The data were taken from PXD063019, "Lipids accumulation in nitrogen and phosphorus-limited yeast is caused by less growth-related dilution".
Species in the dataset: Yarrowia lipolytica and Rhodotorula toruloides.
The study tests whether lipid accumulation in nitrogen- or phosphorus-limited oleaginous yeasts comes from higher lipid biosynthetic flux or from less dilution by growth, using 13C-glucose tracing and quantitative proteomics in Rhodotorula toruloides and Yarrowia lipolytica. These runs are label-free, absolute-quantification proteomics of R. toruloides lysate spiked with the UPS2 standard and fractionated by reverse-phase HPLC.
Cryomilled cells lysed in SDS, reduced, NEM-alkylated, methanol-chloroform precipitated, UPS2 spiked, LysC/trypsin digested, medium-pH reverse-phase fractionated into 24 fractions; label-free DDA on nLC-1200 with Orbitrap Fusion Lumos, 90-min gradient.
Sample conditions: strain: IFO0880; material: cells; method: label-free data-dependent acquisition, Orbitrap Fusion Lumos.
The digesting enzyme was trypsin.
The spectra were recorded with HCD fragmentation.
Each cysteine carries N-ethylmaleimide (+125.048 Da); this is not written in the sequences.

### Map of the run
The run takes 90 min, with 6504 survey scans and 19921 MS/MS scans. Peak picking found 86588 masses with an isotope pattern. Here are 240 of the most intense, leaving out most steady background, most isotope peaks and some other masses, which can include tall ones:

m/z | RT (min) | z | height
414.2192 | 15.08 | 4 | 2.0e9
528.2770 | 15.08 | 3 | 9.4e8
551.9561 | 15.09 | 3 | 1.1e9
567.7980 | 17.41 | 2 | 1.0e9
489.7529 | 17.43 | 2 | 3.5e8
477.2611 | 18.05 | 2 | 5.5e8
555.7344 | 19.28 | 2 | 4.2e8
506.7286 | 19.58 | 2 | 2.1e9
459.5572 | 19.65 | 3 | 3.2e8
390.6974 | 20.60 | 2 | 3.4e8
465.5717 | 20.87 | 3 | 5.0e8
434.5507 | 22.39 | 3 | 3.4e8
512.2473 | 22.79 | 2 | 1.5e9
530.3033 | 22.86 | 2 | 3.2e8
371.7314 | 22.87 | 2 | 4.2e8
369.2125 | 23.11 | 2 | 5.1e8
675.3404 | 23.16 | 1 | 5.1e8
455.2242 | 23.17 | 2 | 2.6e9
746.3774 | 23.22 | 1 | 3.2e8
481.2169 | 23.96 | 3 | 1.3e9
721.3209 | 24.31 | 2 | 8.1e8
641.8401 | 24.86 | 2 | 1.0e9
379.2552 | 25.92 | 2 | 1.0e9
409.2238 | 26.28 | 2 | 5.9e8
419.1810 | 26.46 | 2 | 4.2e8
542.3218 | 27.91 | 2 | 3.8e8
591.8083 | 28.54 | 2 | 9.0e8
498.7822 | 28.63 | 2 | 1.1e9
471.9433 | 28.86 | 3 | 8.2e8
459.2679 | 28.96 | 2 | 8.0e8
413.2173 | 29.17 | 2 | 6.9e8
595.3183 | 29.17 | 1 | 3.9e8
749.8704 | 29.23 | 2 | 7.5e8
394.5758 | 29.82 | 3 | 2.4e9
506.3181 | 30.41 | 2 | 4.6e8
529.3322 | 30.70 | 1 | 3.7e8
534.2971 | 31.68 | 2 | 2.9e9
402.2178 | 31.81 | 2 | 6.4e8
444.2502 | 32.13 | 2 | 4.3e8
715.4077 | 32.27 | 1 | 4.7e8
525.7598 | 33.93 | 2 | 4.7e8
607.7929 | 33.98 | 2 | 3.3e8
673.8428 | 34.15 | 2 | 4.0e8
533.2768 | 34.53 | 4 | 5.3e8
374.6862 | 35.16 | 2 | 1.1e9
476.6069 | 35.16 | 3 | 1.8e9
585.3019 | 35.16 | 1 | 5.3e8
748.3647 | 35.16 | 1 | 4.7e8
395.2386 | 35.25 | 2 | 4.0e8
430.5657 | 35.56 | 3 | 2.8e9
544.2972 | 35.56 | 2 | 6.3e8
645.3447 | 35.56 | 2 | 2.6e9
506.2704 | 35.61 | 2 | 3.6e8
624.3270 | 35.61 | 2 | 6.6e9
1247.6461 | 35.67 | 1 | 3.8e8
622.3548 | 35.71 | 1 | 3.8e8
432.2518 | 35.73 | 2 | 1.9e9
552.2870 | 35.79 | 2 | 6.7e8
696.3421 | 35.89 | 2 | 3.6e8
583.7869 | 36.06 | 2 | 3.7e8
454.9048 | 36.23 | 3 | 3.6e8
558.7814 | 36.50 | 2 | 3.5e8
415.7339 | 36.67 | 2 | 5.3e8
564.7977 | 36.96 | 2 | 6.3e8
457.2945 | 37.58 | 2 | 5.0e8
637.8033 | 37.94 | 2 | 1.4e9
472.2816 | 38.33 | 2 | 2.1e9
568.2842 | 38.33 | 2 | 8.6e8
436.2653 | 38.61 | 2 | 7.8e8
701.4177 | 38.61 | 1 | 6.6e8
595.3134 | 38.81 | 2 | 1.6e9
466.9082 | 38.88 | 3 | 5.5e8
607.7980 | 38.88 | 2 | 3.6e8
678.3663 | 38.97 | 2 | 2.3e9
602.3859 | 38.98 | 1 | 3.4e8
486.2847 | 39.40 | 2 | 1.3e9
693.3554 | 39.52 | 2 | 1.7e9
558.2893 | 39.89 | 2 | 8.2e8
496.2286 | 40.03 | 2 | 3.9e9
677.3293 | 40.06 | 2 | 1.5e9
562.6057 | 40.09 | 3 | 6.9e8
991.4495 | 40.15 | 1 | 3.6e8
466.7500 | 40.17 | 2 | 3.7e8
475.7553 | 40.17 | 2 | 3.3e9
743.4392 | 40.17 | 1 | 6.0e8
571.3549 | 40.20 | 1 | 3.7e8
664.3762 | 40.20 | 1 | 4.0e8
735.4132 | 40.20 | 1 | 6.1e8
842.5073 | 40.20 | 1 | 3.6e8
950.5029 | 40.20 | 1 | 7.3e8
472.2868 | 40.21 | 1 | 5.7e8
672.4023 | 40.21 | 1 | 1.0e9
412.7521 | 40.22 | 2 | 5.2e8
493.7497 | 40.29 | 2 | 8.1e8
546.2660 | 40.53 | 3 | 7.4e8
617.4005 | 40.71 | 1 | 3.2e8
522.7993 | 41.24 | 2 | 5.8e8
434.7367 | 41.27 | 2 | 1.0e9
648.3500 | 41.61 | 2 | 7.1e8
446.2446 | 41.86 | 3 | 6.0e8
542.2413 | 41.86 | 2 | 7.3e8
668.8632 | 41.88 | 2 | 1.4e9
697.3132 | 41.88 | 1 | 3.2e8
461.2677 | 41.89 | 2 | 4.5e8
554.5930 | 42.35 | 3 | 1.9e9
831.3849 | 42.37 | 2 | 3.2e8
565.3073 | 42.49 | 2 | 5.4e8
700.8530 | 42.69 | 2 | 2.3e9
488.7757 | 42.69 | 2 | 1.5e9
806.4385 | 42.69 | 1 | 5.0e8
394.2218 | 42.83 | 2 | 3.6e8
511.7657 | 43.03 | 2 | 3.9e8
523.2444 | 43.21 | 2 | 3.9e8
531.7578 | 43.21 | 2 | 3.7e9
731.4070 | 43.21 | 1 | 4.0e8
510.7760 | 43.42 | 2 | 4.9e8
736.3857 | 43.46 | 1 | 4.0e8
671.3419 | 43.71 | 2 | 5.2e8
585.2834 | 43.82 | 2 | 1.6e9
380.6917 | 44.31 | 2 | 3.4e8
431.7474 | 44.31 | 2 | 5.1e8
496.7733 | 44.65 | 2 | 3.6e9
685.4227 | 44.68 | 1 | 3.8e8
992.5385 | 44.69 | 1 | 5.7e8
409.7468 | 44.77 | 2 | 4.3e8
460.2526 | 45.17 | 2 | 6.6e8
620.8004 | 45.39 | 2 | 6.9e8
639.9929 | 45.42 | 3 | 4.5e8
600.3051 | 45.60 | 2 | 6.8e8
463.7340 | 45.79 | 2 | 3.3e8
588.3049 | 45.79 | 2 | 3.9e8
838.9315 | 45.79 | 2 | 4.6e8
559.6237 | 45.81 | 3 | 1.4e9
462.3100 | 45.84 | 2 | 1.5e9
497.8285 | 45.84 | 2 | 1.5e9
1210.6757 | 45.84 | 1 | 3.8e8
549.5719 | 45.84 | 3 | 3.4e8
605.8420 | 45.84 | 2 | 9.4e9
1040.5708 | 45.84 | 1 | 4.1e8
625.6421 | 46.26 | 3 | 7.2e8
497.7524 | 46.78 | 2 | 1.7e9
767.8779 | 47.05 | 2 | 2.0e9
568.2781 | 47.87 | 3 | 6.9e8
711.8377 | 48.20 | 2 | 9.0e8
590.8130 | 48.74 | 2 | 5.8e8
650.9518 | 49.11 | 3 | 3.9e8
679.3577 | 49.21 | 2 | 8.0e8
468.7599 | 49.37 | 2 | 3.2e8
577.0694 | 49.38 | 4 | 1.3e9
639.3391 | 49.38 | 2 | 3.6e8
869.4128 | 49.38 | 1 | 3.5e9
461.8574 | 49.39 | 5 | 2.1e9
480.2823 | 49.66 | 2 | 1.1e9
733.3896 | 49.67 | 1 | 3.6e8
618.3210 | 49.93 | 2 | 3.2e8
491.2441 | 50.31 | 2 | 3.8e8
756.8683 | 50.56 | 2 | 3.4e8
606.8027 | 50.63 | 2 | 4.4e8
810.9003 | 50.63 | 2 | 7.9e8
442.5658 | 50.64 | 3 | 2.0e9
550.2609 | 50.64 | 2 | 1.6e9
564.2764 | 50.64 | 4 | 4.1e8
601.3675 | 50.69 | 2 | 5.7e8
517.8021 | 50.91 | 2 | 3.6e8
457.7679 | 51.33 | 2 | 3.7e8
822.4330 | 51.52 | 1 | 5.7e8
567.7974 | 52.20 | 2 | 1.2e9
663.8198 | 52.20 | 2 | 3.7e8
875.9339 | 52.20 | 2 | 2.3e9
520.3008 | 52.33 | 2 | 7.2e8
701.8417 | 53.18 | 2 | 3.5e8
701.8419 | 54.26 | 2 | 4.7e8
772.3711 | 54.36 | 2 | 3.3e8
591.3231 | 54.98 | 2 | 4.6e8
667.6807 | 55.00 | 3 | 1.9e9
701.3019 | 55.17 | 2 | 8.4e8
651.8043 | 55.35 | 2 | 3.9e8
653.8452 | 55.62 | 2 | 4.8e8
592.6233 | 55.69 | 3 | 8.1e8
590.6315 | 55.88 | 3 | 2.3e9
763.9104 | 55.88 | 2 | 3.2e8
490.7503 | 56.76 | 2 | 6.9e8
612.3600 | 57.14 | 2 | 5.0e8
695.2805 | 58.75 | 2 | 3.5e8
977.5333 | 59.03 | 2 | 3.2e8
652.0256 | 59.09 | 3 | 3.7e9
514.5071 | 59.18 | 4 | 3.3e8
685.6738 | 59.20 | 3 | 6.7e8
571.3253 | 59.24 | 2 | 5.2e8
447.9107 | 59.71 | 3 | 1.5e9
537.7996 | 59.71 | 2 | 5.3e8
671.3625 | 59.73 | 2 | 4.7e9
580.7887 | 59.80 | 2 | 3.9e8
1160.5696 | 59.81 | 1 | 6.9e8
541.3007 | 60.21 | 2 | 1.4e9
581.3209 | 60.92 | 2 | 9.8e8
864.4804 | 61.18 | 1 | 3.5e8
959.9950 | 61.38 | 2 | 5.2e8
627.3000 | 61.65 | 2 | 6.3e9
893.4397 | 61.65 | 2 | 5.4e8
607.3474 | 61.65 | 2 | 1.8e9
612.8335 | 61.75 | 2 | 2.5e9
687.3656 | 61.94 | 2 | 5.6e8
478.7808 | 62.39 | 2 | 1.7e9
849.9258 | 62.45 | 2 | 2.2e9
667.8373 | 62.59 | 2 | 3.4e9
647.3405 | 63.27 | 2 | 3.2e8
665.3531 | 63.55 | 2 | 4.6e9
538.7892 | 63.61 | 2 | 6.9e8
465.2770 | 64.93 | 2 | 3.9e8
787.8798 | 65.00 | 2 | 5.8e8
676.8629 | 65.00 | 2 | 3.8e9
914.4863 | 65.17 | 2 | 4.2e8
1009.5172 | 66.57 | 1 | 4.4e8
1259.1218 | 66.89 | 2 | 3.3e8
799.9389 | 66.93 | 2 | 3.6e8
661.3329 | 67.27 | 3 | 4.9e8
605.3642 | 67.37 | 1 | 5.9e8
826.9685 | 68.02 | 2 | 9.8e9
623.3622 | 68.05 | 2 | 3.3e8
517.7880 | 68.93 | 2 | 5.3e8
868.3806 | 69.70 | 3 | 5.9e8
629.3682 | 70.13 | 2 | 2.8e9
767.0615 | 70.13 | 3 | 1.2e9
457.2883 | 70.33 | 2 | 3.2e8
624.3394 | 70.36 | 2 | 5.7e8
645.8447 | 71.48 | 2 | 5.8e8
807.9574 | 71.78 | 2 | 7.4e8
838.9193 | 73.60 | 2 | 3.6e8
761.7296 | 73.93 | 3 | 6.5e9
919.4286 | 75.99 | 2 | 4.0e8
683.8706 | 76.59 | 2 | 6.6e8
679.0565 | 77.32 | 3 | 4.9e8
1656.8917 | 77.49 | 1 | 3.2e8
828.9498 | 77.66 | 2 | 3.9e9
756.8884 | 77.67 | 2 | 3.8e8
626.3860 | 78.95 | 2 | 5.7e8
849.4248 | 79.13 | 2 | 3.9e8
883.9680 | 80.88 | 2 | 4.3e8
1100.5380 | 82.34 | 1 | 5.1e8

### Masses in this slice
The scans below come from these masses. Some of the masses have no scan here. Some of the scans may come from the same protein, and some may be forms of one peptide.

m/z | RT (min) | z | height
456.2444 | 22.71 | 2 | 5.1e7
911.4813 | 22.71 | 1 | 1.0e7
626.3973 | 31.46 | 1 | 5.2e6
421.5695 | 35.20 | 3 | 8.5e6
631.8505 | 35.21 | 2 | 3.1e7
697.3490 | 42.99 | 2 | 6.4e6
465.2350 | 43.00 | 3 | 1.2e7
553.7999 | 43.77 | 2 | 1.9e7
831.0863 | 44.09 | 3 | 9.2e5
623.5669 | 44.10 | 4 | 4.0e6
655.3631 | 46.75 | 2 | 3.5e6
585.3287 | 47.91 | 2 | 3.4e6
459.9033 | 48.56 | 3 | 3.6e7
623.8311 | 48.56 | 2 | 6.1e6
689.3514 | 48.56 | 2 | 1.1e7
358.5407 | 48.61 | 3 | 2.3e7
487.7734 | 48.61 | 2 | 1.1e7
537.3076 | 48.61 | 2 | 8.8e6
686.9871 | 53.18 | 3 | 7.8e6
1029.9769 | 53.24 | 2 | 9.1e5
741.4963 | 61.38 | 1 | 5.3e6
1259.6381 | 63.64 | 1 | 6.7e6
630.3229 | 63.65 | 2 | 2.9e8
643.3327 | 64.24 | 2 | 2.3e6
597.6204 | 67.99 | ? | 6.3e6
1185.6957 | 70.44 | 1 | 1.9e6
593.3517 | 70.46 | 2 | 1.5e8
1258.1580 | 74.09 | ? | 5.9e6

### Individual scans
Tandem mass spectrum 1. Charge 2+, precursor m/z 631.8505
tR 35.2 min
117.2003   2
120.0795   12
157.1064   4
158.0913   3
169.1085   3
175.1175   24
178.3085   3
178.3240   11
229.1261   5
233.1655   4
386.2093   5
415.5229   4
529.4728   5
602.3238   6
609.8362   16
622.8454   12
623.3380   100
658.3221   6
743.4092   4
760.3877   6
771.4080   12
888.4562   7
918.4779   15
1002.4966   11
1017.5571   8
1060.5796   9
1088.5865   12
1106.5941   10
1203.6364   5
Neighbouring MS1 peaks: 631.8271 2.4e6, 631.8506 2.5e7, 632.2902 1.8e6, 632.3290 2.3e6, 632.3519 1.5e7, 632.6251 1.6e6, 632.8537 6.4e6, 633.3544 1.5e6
Best candidate: RGTGQSALFVAR
Assignment confidence: 0.99
Protein: Coatomer subunit alpha (FGENESH: predicted gene_18.79, A0A0K3CS52)
Annotation: precursor-NH3^2 (623.34) | y1 (175.12) | b9 (918.48) | b8 (771.41) | Imm-F (120.08) | precursor-H2O^2 (622.85) | b11 (1088.59) | y11 (1106.59) | b10 (1017.56) | b7 (658.32) | y2-NH3 (229.13) | b8^2 (386.21) | y1-H2O (157.11) | y1-NH3 (158.09)

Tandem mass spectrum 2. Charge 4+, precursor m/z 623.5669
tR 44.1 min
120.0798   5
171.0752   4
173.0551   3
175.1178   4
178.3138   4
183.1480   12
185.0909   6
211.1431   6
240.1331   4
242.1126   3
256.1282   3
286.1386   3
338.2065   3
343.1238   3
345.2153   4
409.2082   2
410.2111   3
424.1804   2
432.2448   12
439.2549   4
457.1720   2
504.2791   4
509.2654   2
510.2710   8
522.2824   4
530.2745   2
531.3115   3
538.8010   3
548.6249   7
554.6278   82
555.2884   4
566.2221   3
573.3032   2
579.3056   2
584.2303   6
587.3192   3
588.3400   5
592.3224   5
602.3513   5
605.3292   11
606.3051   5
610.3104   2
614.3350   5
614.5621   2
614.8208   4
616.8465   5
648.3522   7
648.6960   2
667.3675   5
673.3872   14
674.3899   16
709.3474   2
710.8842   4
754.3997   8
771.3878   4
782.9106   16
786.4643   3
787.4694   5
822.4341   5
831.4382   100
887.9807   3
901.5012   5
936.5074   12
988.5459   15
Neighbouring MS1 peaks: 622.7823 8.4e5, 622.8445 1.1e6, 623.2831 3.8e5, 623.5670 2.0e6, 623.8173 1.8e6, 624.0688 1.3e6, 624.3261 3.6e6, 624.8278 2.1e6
Best candidate: GDSTTSAPLPGSSTGVHTALPRPER
Assignment confidence: 0.99
Protein: Protein kinase-like domain-containing protein (AAT19DRAFT_14180, A0A2T0AAX0)
Annotation: y16^2 (831.44) | y16^3 (554.63) | y15^2 (782.91) | y18^2 (936.51) | int(PL-CO) (183.15) | y14^2 (754.40) | y19^3 (648.35) | int(PL) (211.14) | y17^3 (592.32) | y11^2 (616.85) | y16-H2O^2 (822.43) | y12^2 (667.37) | y10^2 (588.34) | y1 (175.12) | y13^2 (710.88) | y15^3 (522.28) | int(PGS) (242.11) | y9^2 (538.80) | y17^2 (887.98) | b4-H2O (343.12) | int(SAP) (256.13) | b2 (173.06)
Likely interfering peptide: GSISNIAAVSPTK/2 at m/z 622.84, with y3 (345.22) | y4 (432.24) | y5 (531.31) | y6 (602.35) | y7 (673.39)

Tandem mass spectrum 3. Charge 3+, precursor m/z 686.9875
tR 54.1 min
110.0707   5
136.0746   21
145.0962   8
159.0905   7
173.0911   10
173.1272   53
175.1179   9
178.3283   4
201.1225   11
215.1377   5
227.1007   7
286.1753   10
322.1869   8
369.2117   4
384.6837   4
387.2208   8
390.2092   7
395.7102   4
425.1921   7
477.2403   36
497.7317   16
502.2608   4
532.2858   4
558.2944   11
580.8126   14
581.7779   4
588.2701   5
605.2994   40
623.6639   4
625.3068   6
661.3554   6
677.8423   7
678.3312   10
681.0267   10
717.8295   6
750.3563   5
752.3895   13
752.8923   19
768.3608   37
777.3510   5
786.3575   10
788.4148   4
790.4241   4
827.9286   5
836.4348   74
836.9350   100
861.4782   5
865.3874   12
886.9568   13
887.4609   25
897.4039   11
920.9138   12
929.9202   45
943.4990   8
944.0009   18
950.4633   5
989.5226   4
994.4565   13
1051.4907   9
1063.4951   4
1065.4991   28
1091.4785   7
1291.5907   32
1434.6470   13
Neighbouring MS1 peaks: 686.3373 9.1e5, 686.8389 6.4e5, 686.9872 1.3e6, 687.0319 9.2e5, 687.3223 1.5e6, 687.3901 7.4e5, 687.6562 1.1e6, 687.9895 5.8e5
Best candidate: SIWTHPLDDPEYQSSQR
Assignment confidence: 0.99
Protein: BY PROTMAP: gi|472580743|gb|EMS18521.1| WW/Rsp5/WWP domain containing protein [Rhodosporidium toruloides NP11] gi|647402969|emb|CDR49157.1| RHTO0S23e01882g1_1 [Rhodosporidium toruloides] (FGENESH: predicted gene_1.21, A0A0K3C6R6)
Annotation: a2 (173.13) | y15^2 (929.92) | y5 (605.30) | y6 (768.36) | y4 (477.24) | b11 (1291.59) | b9 (1065.50) | Imm-Y (136.07) | y8^2 (497.73) | y8 (994.46) | y12 (1434.65) | y15-H2O^2 (920.91) | b2 (201.12) | y7 (897.40) | y13^2 (786.36) | y1 (175.12) | y9-H2O (1091.48) | y3 (390.21) | int(WTH) (425.19) | Imm-W (159.09) | int(PE) (227.10) | y12^2 (717.83) | b5 (625.31) | y13-H2O^2 (777.35) | y5-NH3 (588.27) | b8 (950.46) | y6-H2O (750.36) | Imm-H (110.07) | y6^2 (384.68) | b10^2 (581.78)

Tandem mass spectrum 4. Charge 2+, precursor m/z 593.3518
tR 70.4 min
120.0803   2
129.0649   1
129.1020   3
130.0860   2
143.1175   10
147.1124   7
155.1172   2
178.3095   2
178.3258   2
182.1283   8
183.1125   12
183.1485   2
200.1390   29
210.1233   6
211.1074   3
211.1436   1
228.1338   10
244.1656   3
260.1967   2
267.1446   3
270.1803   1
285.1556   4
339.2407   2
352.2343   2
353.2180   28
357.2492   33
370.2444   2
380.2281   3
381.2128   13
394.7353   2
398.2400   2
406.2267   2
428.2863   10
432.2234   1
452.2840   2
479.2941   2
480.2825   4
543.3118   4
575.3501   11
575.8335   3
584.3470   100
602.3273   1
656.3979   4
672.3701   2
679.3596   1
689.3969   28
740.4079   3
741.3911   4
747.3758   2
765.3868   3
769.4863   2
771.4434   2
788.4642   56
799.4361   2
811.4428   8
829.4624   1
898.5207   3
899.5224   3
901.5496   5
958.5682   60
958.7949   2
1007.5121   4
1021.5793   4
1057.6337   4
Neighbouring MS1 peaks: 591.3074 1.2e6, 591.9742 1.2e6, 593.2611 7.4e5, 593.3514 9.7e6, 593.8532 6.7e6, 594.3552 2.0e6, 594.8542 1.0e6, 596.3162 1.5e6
Best candidate: QVGIVNFAPLK
Assignment confidence: 0.99
Protein: Coatomer subunit alpha (FGENESH: predicted gene_18.79, A0A0K3CS52)
Annotation: precursor-H2O^2 (584.35) | y9 (958.57) | y7 (788.46) | y3 (357.25) | a2 (200.14) | y6 (689.40) | b4-NH3 (381.21) | y5 (575.35) | b2 (228.13) | y4 (428.29) | b8-H2O (811.44) | y1 (147.11) | b2-H2O (210.12) | y8 (901.55) | b7-NH3 (741.39) | y10 (1057.63) | b3 (285.16) | b10-H2O (1021.58) | b5-NH3 (480.28) | b7-H2O (740.41) | b4-H2O (380.23) | b2-NH3 (211.11) | y1-H2O (129.10) | b3-H2O (267.14) | y1-NH3 (130.09) | b5-H2O (479.29) | y3-H2O (339.24) | b4 (398.24) | y7-NH3 (771.44) | y2 (260.20) | y6-NH3 (672.37) | Imm-F (120.08) | a4 (370.24) | int(PL-CO) (183.15) | y7^2 (394.74) | int(VNFA) (432.22) | int(PL) (211.14) | b8 (829.46) | int(VGI) (270.18)

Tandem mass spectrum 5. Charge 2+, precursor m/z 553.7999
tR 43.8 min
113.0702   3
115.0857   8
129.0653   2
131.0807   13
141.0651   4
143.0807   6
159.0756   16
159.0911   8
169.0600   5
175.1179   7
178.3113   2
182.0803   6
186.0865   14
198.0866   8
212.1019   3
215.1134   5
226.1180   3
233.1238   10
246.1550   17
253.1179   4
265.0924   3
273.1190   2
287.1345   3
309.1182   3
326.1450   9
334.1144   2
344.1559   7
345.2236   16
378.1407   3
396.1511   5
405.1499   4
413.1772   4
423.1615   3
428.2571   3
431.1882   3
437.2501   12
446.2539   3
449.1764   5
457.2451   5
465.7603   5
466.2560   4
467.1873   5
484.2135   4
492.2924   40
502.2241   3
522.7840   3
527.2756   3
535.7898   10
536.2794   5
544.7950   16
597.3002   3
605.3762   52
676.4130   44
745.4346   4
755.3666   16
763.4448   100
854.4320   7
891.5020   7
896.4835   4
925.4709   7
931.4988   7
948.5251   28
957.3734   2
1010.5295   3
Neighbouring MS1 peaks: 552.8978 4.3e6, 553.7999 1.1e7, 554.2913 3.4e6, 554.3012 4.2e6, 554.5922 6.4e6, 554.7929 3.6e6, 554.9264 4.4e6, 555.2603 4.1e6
Best candidate: GTGQSALFVAR
Assignment confidence: 0.99
Protein: Coatomer subunit alpha (FGENESH: predicted gene_18.79, A0A0K3CS52)
Annotation: y7 (763.44) | y5 (605.38) | y6 (676.41) | y4 (492.29) | y9 (948.53) | y2 (246.16) | b2 (159.08) | precursor-H2O^2 (544.80) | y3 (345.22) | int(GQ) (186.09) | a2 (131.08) | y8-H2O^2 (437.25) | b4-H2O (326.15) | b3-H2O (198.09) | y1 (175.12) | y9-NH3 (931.50) | y8 (891.50) | b4 (344.16) | y9-H2O^2 (465.76) | y7-H2O (745.43) | b2-H2O (141.07) | y9-NH3^2 (466.26) | b5-H2O (413.18) | b6-H2O (484.21) | b5 (431.19) | b7-H2O (597.30) | y8^2 (446.25) | int(TGQ) (287.13) | b6 (502.22) | int(GQS) (273.12)

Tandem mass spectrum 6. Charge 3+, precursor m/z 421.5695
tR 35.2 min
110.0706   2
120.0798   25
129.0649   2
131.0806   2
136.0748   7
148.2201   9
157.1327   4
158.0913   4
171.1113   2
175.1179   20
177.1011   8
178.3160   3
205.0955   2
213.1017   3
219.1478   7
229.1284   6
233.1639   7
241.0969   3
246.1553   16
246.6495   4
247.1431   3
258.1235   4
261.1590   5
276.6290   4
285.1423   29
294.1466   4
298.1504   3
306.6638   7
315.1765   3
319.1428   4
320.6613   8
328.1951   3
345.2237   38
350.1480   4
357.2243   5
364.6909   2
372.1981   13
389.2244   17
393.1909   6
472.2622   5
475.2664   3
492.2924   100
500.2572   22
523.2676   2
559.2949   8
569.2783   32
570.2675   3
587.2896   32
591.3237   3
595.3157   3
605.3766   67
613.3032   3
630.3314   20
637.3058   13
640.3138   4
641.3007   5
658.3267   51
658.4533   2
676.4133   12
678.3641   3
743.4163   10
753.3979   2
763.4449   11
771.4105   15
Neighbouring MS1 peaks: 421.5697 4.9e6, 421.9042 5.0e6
Same neutral mass as scan 1, in a different charge state and at about the same time. Recurring here: scan 1's b7, b8 and y1.
Best candidate: RGTGQSALFVAR
Assignment confidence: 0.99
Protein: Coatomer subunit alpha (FGENESH: predicted gene_18.79, A0A0K3CS52)
Annotation: y4 (492.29) | y5 (605.38) | b7 (658.33) | y3 (345.22) | b6 (587.29) | b6-H2O (569.28) | b6-H2O^2 (285.14) | Imm-F (120.08) | b5 (500.26) | y1 (175.12) | a7 (630.33) | y2 (246.16) | b8 (771.41) | b4 (372.20) | y6 (676.41) | y7 (763.44) | a8 (743.42) | b7-H2O^2 (320.66) | a6 (559.29) | int(FV-CO) (219.15) | int(LF-CO) (233.16) | y2-NH3 (229.13) | a5 (472.26) | int(LF) (261.16) | b7-NH3 (641.30) | b6^2 (294.15) | y4^2 (246.65) | b7-H2O (640.31) | b3^2 (158.09) | int(FV) (247.14) | b3 (315.18) | y4-NH3 (475.27) | y3-NH3 (328.20) | b3-NH3 (298.15) | b6-NH3 (570.27) | b8-H2O (753.40) | int(VA) (171.11)

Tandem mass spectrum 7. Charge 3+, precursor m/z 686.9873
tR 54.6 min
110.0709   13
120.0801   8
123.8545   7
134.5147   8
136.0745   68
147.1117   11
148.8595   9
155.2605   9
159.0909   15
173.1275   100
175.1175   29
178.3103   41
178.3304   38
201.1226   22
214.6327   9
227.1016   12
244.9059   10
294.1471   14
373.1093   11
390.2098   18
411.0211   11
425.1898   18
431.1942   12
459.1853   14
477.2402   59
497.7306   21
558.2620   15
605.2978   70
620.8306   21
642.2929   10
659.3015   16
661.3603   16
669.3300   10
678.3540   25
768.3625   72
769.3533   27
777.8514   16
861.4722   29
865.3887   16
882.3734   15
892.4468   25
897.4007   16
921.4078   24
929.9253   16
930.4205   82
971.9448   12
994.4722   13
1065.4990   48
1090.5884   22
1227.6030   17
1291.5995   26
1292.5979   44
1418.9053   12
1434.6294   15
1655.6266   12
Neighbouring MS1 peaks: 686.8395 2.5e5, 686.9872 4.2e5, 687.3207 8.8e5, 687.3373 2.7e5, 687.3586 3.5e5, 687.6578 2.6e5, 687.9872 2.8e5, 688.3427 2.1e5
The same precursor as scan 3. Recurring here: scan 3's y4, y5, y6, y7, y8, y8^2, y12 and y15^2.
Best candidate: SIWTHPLDDPEYQSSQR
Assignment confidence: 0.99
Protein: BY PROTMAP: gi|472580743|gb|EMS18521.1| WW/Rsp5/WWP domain containing protein [Rhodosporidium toruloides NP11] gi|647402969|emb|CDR49157.1| RHTO0S23e01882g1_1 [Rhodosporidium toruloides] (FGENESH: predicted gene_1.21, A0A0K3C6R6)
Annotation: a2 (173.13) | y6 (768.36) | y5 (605.30) | Imm-Y (136.07) | y4 (477.24) | b9 (1065.50) | y1 (175.12) | b11 (1291.60) | y15-NH3^2 (921.41) | b2 (201.12) | y8^2 (497.73) | y3 (390.21) | int(WTH) (425.19) | y15^2 (929.93) | y13-NH3^2 (777.85) | y7 (897.40) | y12 (1434.63) | Imm-W (159.09) | y5-H2O^2 (294.15) | Imm-H (110.07) | y8 (994.47) | int(PE) (227.10)

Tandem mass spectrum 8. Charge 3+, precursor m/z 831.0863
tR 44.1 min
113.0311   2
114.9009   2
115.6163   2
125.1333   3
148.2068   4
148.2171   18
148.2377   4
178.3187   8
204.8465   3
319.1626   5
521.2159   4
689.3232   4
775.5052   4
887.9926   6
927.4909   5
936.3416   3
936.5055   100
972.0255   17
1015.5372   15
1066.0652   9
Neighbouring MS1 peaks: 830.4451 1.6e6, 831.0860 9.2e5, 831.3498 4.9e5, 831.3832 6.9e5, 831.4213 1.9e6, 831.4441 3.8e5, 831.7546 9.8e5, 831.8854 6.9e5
Best candidate: GDSTTSAPLPGSSTGVHTALPRPER
Assignment confidence: 0.60
Alternatives: another sequence or form (confidence 0.40)
Protein: Protein kinase-like domain-containing protein (AAT19DRAFT_14180, A0A2T0AAX0), if the peptide is right
Annotation: y18^2 (936.51) | y19^2 (972.03) | y20^2 (1015.54) | y21^2 (1066.07)

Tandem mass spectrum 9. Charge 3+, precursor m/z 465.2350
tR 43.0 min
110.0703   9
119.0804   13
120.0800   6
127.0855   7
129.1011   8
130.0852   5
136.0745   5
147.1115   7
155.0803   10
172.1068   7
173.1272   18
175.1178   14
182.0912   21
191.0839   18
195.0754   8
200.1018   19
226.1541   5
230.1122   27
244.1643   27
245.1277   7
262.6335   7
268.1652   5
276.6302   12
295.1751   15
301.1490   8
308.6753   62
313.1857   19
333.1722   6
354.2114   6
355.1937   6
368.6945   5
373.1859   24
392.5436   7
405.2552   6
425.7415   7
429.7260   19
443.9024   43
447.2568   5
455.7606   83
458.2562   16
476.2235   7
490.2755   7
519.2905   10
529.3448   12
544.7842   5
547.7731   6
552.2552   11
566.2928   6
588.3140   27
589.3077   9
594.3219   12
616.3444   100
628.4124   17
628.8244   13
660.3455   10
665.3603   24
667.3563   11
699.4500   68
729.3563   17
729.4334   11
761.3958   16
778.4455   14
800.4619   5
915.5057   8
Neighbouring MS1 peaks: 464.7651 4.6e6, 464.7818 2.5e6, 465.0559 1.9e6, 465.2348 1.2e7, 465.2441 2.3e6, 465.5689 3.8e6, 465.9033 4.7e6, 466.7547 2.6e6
Best candidate: M[Oxidation]APYHLAFQTAK
Assignment confidence: 0.99
Protein: Protein mago nashi (FGENESH: predicted gene_7.502, A0A0K3CM30)
Annotation: precursor-CH4SO^3 (443.90) | y10^2 (588.31) | y6 (665.36) | a2 (191.08) | y8^2 (458.26) | y7 (778.45) | y5 (594.32) | b5-CH4SO (552.26) | b2-CH4SO (155.08) | Imm-H (110.07) | y8 (915.51) | y1-H2O (129.10) | y10^3 (392.54) | y1 (147.11) | Imm-F (120.08) | y1-NH3 (130.09) | y4 (447.26) | Imm-Y (136.07)
Likely interfering peptide: TQAVQLLR/2 at m/z 464.78, with y1 (175.12) | b2 (230.11) | b3 (301.15) | y4 (529.34) | y5 (628.41) | y6 (699.45)

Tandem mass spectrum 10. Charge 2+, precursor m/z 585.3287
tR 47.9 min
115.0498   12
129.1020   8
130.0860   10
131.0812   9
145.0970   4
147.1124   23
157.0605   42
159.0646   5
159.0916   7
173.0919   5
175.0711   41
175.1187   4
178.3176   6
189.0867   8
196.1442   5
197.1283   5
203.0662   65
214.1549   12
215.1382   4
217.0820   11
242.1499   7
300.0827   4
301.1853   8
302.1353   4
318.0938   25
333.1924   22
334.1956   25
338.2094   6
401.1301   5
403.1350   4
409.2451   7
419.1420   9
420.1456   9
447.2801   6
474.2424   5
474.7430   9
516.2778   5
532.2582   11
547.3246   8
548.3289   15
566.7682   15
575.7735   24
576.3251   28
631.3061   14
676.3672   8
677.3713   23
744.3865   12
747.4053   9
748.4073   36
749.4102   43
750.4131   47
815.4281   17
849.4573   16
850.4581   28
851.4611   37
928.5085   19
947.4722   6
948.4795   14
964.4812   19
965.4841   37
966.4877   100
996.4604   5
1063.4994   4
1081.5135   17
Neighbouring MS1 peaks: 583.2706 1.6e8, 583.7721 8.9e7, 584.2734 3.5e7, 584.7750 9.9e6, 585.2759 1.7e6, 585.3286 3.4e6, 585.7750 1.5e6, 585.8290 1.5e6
Best candidate: QIIAIDTNPGK
Assignment confidence: 0.99
Protein: S-(hydroxymethyl)glutathione dehydrogenase (RHTO0S_08e01442g, A0A061B927)
Annotation: b8-H2O (851.46) | precursor-H2O^2 (576.33) | y1 (147.11) | y9 (928.51) | y8 (815.43) | y6 (631.31) | a2 (214.15) | y7 (744.39) | y1-NH3 (130.09) | y3 (301.19) | y1-H2O (129.10) | b4-NH3 (409.25) | b2 (242.15) | b3-NH3 (338.21) | y5 (516.28)

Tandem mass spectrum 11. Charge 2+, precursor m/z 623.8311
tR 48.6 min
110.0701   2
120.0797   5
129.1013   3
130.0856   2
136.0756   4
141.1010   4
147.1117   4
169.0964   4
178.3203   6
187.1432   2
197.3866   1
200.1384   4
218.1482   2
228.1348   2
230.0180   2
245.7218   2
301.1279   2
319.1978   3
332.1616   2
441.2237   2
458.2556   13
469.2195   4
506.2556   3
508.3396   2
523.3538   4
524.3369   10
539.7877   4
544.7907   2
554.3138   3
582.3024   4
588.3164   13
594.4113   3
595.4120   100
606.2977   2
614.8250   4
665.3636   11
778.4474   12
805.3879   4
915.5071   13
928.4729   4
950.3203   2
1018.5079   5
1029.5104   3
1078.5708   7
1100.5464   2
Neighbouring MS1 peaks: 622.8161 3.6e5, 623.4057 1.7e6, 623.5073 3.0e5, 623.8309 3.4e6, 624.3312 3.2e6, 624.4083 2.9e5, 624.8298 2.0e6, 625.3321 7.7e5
Relative to scan 9, the neutral mass is about 147.04 Da lighter. The peaks in common include that scan's y1, y6, y7, y8, y8^2 and y10^2.
Best candidate: APYHLAFQTAK
Assignment confidence: 0.99
Protein: Protein mago nashi (FGENESH: predicted gene_7.502, A0A0K3CM30)
Annotation: y10^2 (588.32) | y8 (915.51) | y8^2 (458.26) | y7 (778.45) | y6 (665.36) | y9 (1078.57) | Imm-F (120.08) | y9^2 (539.79) | precursor-H2O^2 (614.83) | y1 (147.11) | y2-H2O (200.14) | b8 (928.47) | b4 (469.22) | a2 (141.10) | b5 (582.30) | b2 (169.10) | Imm-Y (136.08) | y1-H2O (129.10) | b9-H2O^2 (506.26) | y3 (319.20) | b9 (1029.51) | b3 (332.16) | a4 (441.22) | Imm-H (110.07) | b10 (1100.55) | y2 (218.15) | y1-NH3 (130.09) | int(YH) (301.13)

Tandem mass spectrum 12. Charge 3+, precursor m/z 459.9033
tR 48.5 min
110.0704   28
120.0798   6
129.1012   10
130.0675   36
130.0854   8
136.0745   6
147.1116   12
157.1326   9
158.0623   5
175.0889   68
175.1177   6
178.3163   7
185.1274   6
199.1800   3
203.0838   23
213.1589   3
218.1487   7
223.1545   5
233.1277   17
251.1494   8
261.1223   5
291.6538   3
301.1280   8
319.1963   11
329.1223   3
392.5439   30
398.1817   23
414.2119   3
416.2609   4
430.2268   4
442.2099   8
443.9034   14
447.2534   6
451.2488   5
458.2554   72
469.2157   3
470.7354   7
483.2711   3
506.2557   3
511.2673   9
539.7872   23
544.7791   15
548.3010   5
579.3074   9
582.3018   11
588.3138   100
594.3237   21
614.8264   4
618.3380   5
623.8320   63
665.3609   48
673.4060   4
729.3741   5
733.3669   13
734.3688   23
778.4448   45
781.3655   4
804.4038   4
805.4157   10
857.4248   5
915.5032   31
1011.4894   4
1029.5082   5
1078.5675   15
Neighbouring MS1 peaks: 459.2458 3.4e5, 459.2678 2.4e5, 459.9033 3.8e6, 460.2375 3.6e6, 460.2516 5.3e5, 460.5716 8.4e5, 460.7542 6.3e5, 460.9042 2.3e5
Relative to scan 9, the neutral mass is about 16.00 Da lighter. The peaks in common include that scan's y4, y5, y6, y7, y8, y8^2, y10^2 and y10^3.
Best candidate: MAPYHLAFQTAK
Assignment confidence: 0.99
Protein: Protein mago nashi (FGENESH: predicted gene_7.502, A0A0K3CM30)
Annotation: y10^2 (588.31) | y8^2 (458.26) | a2 (175.09) | y11^2 (623.83) | y6 (665.36) | y7 (778.44) | y8 (915.50) | y10^3 (392.54) | Imm-H (110.07) | int(PYH) (398.18) | b2 (203.08) | y9^2 (539.79) | y5 (594.32) | int(PY-CO) (233.13) | y9 (1078.57) | y1 (147.11) | y3 (319.20) | int(PYHLA) (582.30) | y1-H2O (129.10) | int(LA-CO) (157.13) | y10-H2O^2 (579.31) | int(PYHL) (511.27) | int(HL) (251.15) | y1-NH3 (130.09) | int(YH) (301.13) | y2 (218.15) | int(LA) (185.13) | y4 (447.25) | Imm-F (120.08) | Imm-Y (136.07) | int(PY) (261.12) | int(PYHLAF) (729.37) | int(HL-CO) (223.15) | y11-H2O^2 (614.83) | y4-NH3 (430.23) | int(YHL) (414.21) | int(APYH) (469.22)

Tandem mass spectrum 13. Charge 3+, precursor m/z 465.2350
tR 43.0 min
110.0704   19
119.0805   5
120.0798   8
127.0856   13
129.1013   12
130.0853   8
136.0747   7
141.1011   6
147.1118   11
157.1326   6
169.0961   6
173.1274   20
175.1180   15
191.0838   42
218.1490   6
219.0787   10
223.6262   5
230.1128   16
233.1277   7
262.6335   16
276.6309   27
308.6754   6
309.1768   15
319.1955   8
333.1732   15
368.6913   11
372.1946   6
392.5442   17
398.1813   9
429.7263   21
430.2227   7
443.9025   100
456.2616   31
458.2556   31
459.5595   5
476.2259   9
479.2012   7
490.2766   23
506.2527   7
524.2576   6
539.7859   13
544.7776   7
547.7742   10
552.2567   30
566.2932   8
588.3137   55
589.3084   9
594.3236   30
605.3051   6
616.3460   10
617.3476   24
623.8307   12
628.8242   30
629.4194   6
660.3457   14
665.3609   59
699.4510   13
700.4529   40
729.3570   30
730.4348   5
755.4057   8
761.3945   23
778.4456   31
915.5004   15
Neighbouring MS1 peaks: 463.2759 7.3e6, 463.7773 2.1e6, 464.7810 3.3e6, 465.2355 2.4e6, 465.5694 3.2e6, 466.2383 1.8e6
The same precursor as scan 9 and at about the same time. The peaks in common include that scan's y1, y5, y6, y7, y8, y8^2, y10^2 and y10^3.
Best candidate: M[Oxidation]APYHLAFQTAK
Assignment confidence: 0.99
Protein: Protein mago nashi (FGENESH: predicted gene_7.502, A0A0K3CM30)
Annotation: precursor-CH4SO^3 (443.90) | y6 (665.36) | y10^2 (588.31) | a2 (191.08) | y8^2 (458.26) | y7 (778.45) | b5-CH4SO (552.26) | y5 (594.32) | Imm-H (110.07) | y10^3 (392.54) | y8 (915.50) | y9^2 (539.79) | y11^2 (623.83) | y1-H2O (129.10) | y1 (147.11) | b2 (219.08) | int(PYH) (398.18) | y1-NH3 (130.09) | y3 (319.20) | Imm-F (120.08) | Imm-Y (136.07) | b4 (479.20) | y4-NH3 (430.22) | y2 (218.15) | precursor-NH3^3 (459.56)

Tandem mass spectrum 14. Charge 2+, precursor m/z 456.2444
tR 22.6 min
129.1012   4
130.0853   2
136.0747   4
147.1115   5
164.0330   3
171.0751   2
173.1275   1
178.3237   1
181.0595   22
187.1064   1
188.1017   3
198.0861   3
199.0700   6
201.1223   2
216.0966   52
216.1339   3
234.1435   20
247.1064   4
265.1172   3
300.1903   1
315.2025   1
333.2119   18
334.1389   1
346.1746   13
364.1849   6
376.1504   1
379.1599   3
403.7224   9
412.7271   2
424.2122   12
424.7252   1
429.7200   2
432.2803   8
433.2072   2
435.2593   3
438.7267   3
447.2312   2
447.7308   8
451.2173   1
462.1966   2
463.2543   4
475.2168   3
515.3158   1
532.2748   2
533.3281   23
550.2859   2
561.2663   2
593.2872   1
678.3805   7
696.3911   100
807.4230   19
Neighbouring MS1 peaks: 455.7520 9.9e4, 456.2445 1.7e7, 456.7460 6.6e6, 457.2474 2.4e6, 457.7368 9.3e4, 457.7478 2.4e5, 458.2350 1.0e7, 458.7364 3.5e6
Best candidate: SQYTVVSK
Assignment confidence: 0.99
Protein: S-(hydroxymethyl)glutathione dehydrogenase (RHTO0S_08e01442g, A0A061B927)
Annotation: y6 (696.39) | b2 (216.10) | y5 (533.33) | y2 (234.14) | y7-NH3 (807.42) | y3 (333.21) | int(YTV-H2O) (346.17) | y7-H2O^2 (403.72) | precursor-NH3^2 (447.73) | y4 (432.28) | y6-H2O (678.38) | b2-NH3 (199.07) | int(YTV) (364.18) | y1 (147.11) | y1-H2O (129.10) | int(YTVV) (463.25) | int(YT-H2O) (247.11) | Imm-Y (136.07) | int(YT) (265.12) | b2-H2O (198.09) | y2-H2O (216.13) | a2 (188.10) | b3 (379.16) | int(TV) (201.12) | y1-NH3 (130.09) | b4-H2O (462.20) | y7^2 (412.73) | b5-H2O (561.27) | int(TVV) (300.19) | y3-H2O (315.20) | int(VS) (187.11) | int(TV-CO) (173.13) | y5-H2O (515.32)

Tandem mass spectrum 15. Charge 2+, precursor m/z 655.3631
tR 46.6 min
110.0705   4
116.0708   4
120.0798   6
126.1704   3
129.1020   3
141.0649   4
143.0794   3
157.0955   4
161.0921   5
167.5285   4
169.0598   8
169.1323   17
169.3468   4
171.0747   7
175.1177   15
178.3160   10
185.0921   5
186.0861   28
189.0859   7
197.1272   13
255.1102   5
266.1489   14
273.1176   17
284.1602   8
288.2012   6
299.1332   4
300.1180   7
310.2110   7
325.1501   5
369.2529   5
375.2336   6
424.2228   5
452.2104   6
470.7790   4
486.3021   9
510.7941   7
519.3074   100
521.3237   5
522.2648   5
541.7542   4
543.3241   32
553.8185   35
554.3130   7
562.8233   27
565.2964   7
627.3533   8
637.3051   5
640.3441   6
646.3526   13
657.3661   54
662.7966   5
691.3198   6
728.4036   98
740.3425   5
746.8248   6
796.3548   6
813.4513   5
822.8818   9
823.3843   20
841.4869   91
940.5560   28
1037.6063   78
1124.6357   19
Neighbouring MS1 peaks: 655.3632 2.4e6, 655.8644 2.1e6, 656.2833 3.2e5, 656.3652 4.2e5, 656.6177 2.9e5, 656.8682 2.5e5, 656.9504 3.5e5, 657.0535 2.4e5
Best candidate: ANSPVLANGPTLR
Assignment confidence: 0.99
Protein: BY PROTMAP: gi|342321663|gb|EGU13595.1| Drp1p [Rhodotorula glutinis ATCC 204091] (FGENESH: predicted gene_3.647, A0A0K3CCS1)
Annotation: y10^2 (519.31) | y7 (728.40) | y8 (841.49) | y10 (1037.61) | y6 (657.37) | y11-H2O^2 (553.82) | y5 (543.32) | b2 (186.09) | y9 (940.56) | y11^2 (562.82) | y11 (1124.64) | b3 (273.12) | int(PV-CO) (169.13) | y1 (175.12) | int(SPV-H2O) (266.15) | int(PV) (197.13) | precursor-H2O^2 (646.35) | y4 (486.30) | b2-NH3 (169.06) | int(SPV) (284.16) | b6-NH3 (565.30) | int(PVL) (310.21) | y11-NH3^2 (554.31) | y10-NH3^2 (510.79) | y6-NH3 (640.34) | y2 (288.20) | b5-NH3 (452.21) | b3-H2O (255.11) | int(SP) (185.09) | y9^2 (470.78) | int(SP-CO) (157.10) | int(NSP) (299.13)

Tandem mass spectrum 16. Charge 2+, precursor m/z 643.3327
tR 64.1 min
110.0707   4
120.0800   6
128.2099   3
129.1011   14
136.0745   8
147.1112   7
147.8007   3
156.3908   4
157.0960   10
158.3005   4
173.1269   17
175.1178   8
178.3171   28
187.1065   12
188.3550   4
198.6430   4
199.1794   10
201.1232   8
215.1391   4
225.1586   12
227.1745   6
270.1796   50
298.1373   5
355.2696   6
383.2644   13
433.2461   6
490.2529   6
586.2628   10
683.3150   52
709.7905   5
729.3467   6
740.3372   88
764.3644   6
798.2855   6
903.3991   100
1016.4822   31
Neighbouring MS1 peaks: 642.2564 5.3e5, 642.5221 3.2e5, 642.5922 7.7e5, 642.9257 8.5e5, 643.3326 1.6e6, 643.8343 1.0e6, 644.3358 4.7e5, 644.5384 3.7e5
Best candidate: GVLLYGPPGCGK
Assignment confidence: 0.99
Protein: BY PROTMAP: gi|472585383|gb|EMS22937.1| ATPase,AAA-type domain containing protein [Rhodosporidium toruloides NP11] gi|647399506|emb|CDR44339.1| RHTO0S09e02828g1_1 [Rhodosporidium toruloides] (FGENESH: predicted gene_11.228, A0A0K3CRT3)
Annotation: y8 (903.40) | y7 (740.34) | y6 (683.32) | b3 (270.18) | y9 (1016.48) | a2 (129.10) | b4 (383.26) | y2-NH3 (187.11) | int(LL-CO) (199.18) | y5 (586.26) | b2 (157.10) | Imm-Y (136.07) | y1 (147.11) | a4 (355.27) | int(LL) (227.17)

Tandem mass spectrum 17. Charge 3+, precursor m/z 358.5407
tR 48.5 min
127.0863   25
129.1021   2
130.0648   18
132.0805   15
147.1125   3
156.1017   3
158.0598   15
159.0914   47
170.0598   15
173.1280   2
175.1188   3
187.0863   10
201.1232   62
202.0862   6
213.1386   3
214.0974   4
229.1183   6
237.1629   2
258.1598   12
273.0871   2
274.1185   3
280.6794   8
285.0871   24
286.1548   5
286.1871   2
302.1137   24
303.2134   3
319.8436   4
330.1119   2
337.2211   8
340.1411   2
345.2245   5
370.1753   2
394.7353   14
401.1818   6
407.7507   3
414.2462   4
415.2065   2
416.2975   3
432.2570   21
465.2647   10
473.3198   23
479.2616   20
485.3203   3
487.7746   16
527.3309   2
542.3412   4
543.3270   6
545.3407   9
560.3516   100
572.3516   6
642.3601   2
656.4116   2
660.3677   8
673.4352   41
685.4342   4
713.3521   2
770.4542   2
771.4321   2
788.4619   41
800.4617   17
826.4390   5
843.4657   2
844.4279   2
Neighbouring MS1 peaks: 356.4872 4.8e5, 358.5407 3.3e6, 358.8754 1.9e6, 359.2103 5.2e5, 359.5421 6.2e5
Best candidate: VWDISGLRK
Assignment confidence: 0.99
Protein: Coatomer subunit alpha (FGENESH: predicted gene_18.79, A0A0K3CS52)
Annotation: y5 (560.35) | int(IS) (201.12) | Imm-W (159.09) | y7 (788.46) | y6 (673.44) | int(WD) (302.11) | y4 (473.32) | y8-NH3^2 (479.26) | y8^2 (487.77) | y7^2 (394.74) | a2 (258.16) | y6^2 (337.22) | y5^2 (280.68) | y5-NH3 (543.33) | b3 (401.18) | int(DI) (229.12) | b2 (286.15) | y5-H2O (542.34) | int(SGLR) (414.25) | int(WD-CO) (274.12) | y3 (416.30) | y1 (147.11) | y2 (303.21) | y7-NH3 (771.43) | y1-H2O (129.10) | y2-NH3 (286.19) | y7-H2O (770.45) | y4^2 (237.16) | int(IS-CO) (173.13) | y6-NH3 (656.41)

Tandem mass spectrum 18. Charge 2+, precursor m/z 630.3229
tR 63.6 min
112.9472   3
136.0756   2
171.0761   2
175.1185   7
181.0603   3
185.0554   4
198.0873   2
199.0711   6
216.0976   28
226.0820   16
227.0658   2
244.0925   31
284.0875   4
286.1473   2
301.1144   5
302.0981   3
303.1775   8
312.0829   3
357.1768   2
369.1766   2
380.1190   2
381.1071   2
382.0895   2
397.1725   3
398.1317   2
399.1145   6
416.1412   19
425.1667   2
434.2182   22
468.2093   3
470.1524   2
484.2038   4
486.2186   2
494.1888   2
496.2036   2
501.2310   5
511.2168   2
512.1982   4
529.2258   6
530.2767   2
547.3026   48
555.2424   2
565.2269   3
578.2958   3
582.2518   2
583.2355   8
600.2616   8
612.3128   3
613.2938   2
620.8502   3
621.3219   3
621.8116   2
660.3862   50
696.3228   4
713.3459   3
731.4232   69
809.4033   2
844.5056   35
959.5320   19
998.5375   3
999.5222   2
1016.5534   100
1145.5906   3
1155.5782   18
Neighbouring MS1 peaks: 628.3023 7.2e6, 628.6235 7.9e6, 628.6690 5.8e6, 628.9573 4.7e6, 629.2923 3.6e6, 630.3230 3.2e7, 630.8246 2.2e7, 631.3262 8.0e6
Best candidate: NEGDLAILMQR
Assignment confidence: 0.99
Protein: Phosphatidylethanolamine-binding protein PEBP (AAT19DRAFT_8718, A0A2T0AI50)
Annotation: y9 (1016.55) | y6 (731.42) | y5 (660.39) | y4 (547.30) | y7 (844.51) | b2 (244.09) | a2 (216.10) | y3 (434.22) | y8 (959.53) | b4 (416.14) | b2-H2O (226.08) | b6-NH3 (583.24) | b6 (600.26) | y2 (303.18) | y1 (175.12) | b4-NH3 (399.11) | b5 (529.23) | b3 (301.11) | a5 (501.23) | b7-NH3 (696.32) | b5-NH3 (512.20) | b3-NH3 (284.09) | b7 (713.35) | precursor-H2O^2 (621.32) | y9-H2O (998.54) | int(EGD) (302.10) | y10 (1145.59) | b6-H2O (582.25) | b2-NH3 (227.07) | int(GDLA) (357.18) | b4-H2O (398.13) | y2-NH3 (286.15) | precursor-NH3^2 (621.81) | y4-NH3 (530.28) | b5-H2O (511.22) | y9-NH3 (999.52) | b8-NH3 (809.40)

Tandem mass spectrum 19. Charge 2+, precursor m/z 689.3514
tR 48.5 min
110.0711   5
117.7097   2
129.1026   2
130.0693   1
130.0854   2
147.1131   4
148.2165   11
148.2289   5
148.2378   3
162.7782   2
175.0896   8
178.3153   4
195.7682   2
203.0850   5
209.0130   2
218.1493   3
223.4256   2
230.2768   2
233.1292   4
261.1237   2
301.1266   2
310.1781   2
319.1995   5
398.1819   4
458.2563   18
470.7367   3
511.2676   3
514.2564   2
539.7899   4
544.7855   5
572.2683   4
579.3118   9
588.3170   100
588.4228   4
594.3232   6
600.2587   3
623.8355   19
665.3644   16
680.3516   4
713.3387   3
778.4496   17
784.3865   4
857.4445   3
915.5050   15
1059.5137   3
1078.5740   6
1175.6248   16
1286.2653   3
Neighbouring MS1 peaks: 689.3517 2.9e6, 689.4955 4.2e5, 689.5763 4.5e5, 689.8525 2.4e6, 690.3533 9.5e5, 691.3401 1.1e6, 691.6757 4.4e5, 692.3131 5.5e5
The same neutral mass as scan 12, in a different charge state and at about the same time. Shared peaks include scan 12's y6, y7, y8, y8^2, y9, y9^2, y10^2 and y11^2.
Best candidate: MAPYHLAFQTAK
Assignment confidence: 0.99
Protein: Protein mago nashi (FGENESH: predicted gene_7.502, A0A0K3CM30)
Annotation: y10^2 (588.32) | y11^2 (623.84) | y8^2 (458.26) | y7 (778.45) | y10 (1175.62) | y6 (665.36) | y8 (915.51) | y10-H2O^2 (579.31) | a2 (175.09) | y5 (594.32) | y9 (1078.57) | b2 (203.09) | Imm-H (110.07) | y3 (319.20) | y9^2 (539.79) | int(PYH) (398.18) | int(PY-CO) (233.13) | y1 (147.11) | b10-NH3^2 (572.27) | b7 (784.39) | precursor-H2O^2 (680.35) | b6 (713.34) | b5 (600.26) | y2 (218.15) | int(PYHL) (511.27) | b9 (1059.51) | int(PY) (261.12) | y1-H2O (129.10) | y1-NH3 (130.09)

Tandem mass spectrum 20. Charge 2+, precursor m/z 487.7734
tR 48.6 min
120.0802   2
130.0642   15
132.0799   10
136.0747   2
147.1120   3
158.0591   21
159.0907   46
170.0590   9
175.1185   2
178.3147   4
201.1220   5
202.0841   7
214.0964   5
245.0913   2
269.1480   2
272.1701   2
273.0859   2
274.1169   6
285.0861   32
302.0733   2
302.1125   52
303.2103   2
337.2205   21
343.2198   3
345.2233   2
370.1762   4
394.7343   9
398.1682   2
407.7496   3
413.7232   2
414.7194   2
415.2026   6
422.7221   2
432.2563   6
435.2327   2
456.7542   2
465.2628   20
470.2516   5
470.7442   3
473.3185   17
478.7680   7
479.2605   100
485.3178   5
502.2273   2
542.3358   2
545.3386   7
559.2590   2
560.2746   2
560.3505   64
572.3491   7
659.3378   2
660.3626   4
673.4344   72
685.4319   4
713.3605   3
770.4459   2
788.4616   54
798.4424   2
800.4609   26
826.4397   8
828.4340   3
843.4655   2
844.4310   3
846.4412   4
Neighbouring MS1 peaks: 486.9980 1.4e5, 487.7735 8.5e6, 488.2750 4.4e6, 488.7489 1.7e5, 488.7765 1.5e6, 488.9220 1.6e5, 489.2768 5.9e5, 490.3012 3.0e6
Relative to scan 17, this peptide measures about 99.07 Da lighter. The two peak together, so the shorter may have broken off the longer in the ion source. Recurring here: that scan's y1, y2, y4, y5, y6, y6^2, y7 and y7^2. Shifted by that mass: scan 17's b3 to 302.11 (b2 here).
Best candidate: WDISGLRK
Assignment confidence: 0.99
Protein: Coatomer subunit alpha (FGENESH: predicted gene_18.79, A0A0K3CS52)
Annotation: precursor-NH3^2 (479.26) | y6 (673.43) | y5 (560.35) | y7 (788.46) | b2 (302.11) | Imm-W (159.09) | y6^2 (337.22) | y4 (473.32) | y7^2 (394.73) | precursor-H2O^2 (478.77) | a2 (274.12) | int(IS) (201.12) | y1 (147.11) | b7 (828.43) | y2 (303.21) | y7-H2O (770.45) | b7^2 (414.72) | b4 (502.23) | y5-H2O (542.34)

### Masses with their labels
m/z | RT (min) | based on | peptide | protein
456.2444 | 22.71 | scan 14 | SQYTVVSK | S-(hydroxymethyl)glutathione dehydrogenase (A0A061B927)
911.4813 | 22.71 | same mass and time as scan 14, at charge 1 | SQYTVVSK | S-(hydroxymethyl)glutathione dehydrogenase (A0A061B927)
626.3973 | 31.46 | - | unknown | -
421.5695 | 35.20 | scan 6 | RGTGQSALFVAR | Coatomer subunit alpha (A0A0K3CS52)
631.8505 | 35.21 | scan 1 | RGTGQSALFVAR | Coatomer subunit alpha (A0A0K3CS52)
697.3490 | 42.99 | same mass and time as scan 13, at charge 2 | M[Oxidation]APYHLAFQTAK | Protein mago nashi (A0A0K3CM30)
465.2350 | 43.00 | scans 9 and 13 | M[Oxidation]APYHLAFQTAK | Protein mago nashi (A0A0K3CM30)
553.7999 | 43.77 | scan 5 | GTGQSALFVAR | Coatomer subunit alpha (A0A0K3CS52)
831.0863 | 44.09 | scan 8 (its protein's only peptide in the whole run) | GDSTTSAPLPGSSTGVHTALPRPER (uncertain) | Protein kinase-like domain-containing protein (A0A2T0AAX0), if the peptide is right (rests on one peptide)
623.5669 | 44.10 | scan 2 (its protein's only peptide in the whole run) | GDSTTSAPLPGSSTGVHTALPRPER | Protein kinase-like domain-containing protein (A0A2T0AAX0) (rests on one peptide)
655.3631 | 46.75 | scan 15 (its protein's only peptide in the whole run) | ANSPVLANGPTLR | BY PROTMAP: gi|342321663|gb|EGU13595.1| Drp1p [Rhodotorula glutinis ATCC 204091] (A0A0K3CCS1) (rests on one peptide)
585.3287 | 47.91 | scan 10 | QIIAIDTNPGK | S-(hydroxymethyl)glutathione dehydrogenase (A0A061B927)
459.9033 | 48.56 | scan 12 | MAPYHLAFQTAK | Protein mago nashi (A0A0K3CM30)
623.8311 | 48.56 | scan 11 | APYHLAFQTAK | Protein mago nashi (A0A0K3CM30)
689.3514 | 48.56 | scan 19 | MAPYHLAFQTAK | Protein mago nashi (A0A0K3CM30)
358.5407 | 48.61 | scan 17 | VWDISGLRK | Coatomer subunit alpha (A0A0K3CS52)
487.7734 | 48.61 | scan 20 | WDISGLRK | Coatomer subunit alpha (A0A0K3CS52)
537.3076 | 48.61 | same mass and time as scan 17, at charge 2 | VWDISGLRK | Coatomer subunit alpha (A0A0K3CS52)
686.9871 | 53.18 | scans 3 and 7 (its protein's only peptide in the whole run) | SIWTHPLDDPEYQSSQR | BY PROTMAP: gi|472580743|gb|EMS18521.1| WW/Rsp5/WWP domain containing protein [Rhodosporidium toruloides NP11] gi|647402969|emb|CDR49157.1| RHTO0S23e01882g1_1 [Rhodosporidium toruloides] (A0A0K3C6R6) (rests on one peptide)
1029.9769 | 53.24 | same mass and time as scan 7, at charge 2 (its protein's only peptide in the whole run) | SIWTHPLDDPEYQSSQR | BY PROTMAP: gi|472580743|gb|EMS18521.1| WW/Rsp5/WWP domain containing protein [Rhodosporidium toruloides NP11] gi|647402969|emb|CDR49157.1| RHTO0S23e01882g1_1 [Rhodosporidium toruloides] (A0A0K3C6R6) (rests on one peptide)
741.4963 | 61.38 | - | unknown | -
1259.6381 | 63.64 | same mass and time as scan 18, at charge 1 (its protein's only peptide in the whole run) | NEGDLAILMQR | Phosphatidylethanolamine-binding protein PEBP (A0A2T0AI50) (rests on one peptide)
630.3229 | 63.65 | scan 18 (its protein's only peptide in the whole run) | NEGDLAILMQR | Phosphatidylethanolamine-binding protein PEBP (A0A2T0AI50) (rests on one peptide)
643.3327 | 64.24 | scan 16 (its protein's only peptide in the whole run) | GVLLYGPPGCGK | BY PROTMAP: gi|472585383|gb|EMS22937.1| ATPase,AAA-type domain containing protein [Rhodosporidium toruloides NP11] gi|647399506|emb|CDR44339.1| RHTO0S09e02828g1_1 [Rhodosporidium toruloides] (A0A0K3CRT3) (rests on one peptide)
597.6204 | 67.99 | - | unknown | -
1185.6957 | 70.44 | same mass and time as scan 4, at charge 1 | QVGIVNFAPLK | Coatomer subunit alpha (A0A0K3CS52)
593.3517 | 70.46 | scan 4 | QVGIVNFAPLK | Coatomer subunit alpha (A0A0K3CS52)
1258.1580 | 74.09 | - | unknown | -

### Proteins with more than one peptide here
- Scans 1, 4, 5, 6, 17 and 20: 5 peptides of Coatomer subunit alpha (FGENESH: predicted gene_18.79, A0A0K3CS52). These scans cover residues 163-171, 419-430 and 967-977 of its 1241 residues.
- Scans 9, 11, 12, 13 and 19: 2 peptides of Protein mago nashi (FGENESH: predicted gene_7.502, A0A0K3CM30). These scans cover residues 92-103 of its 147 residues.
- Scans 10 and 14: 2 peptides of S-(hydroxymethyl)glutathione dehydrogenase (RHTO0S_08e01442g, A0A061B927). These scans cover residues 150-157 and 221-231 of its 381 residues.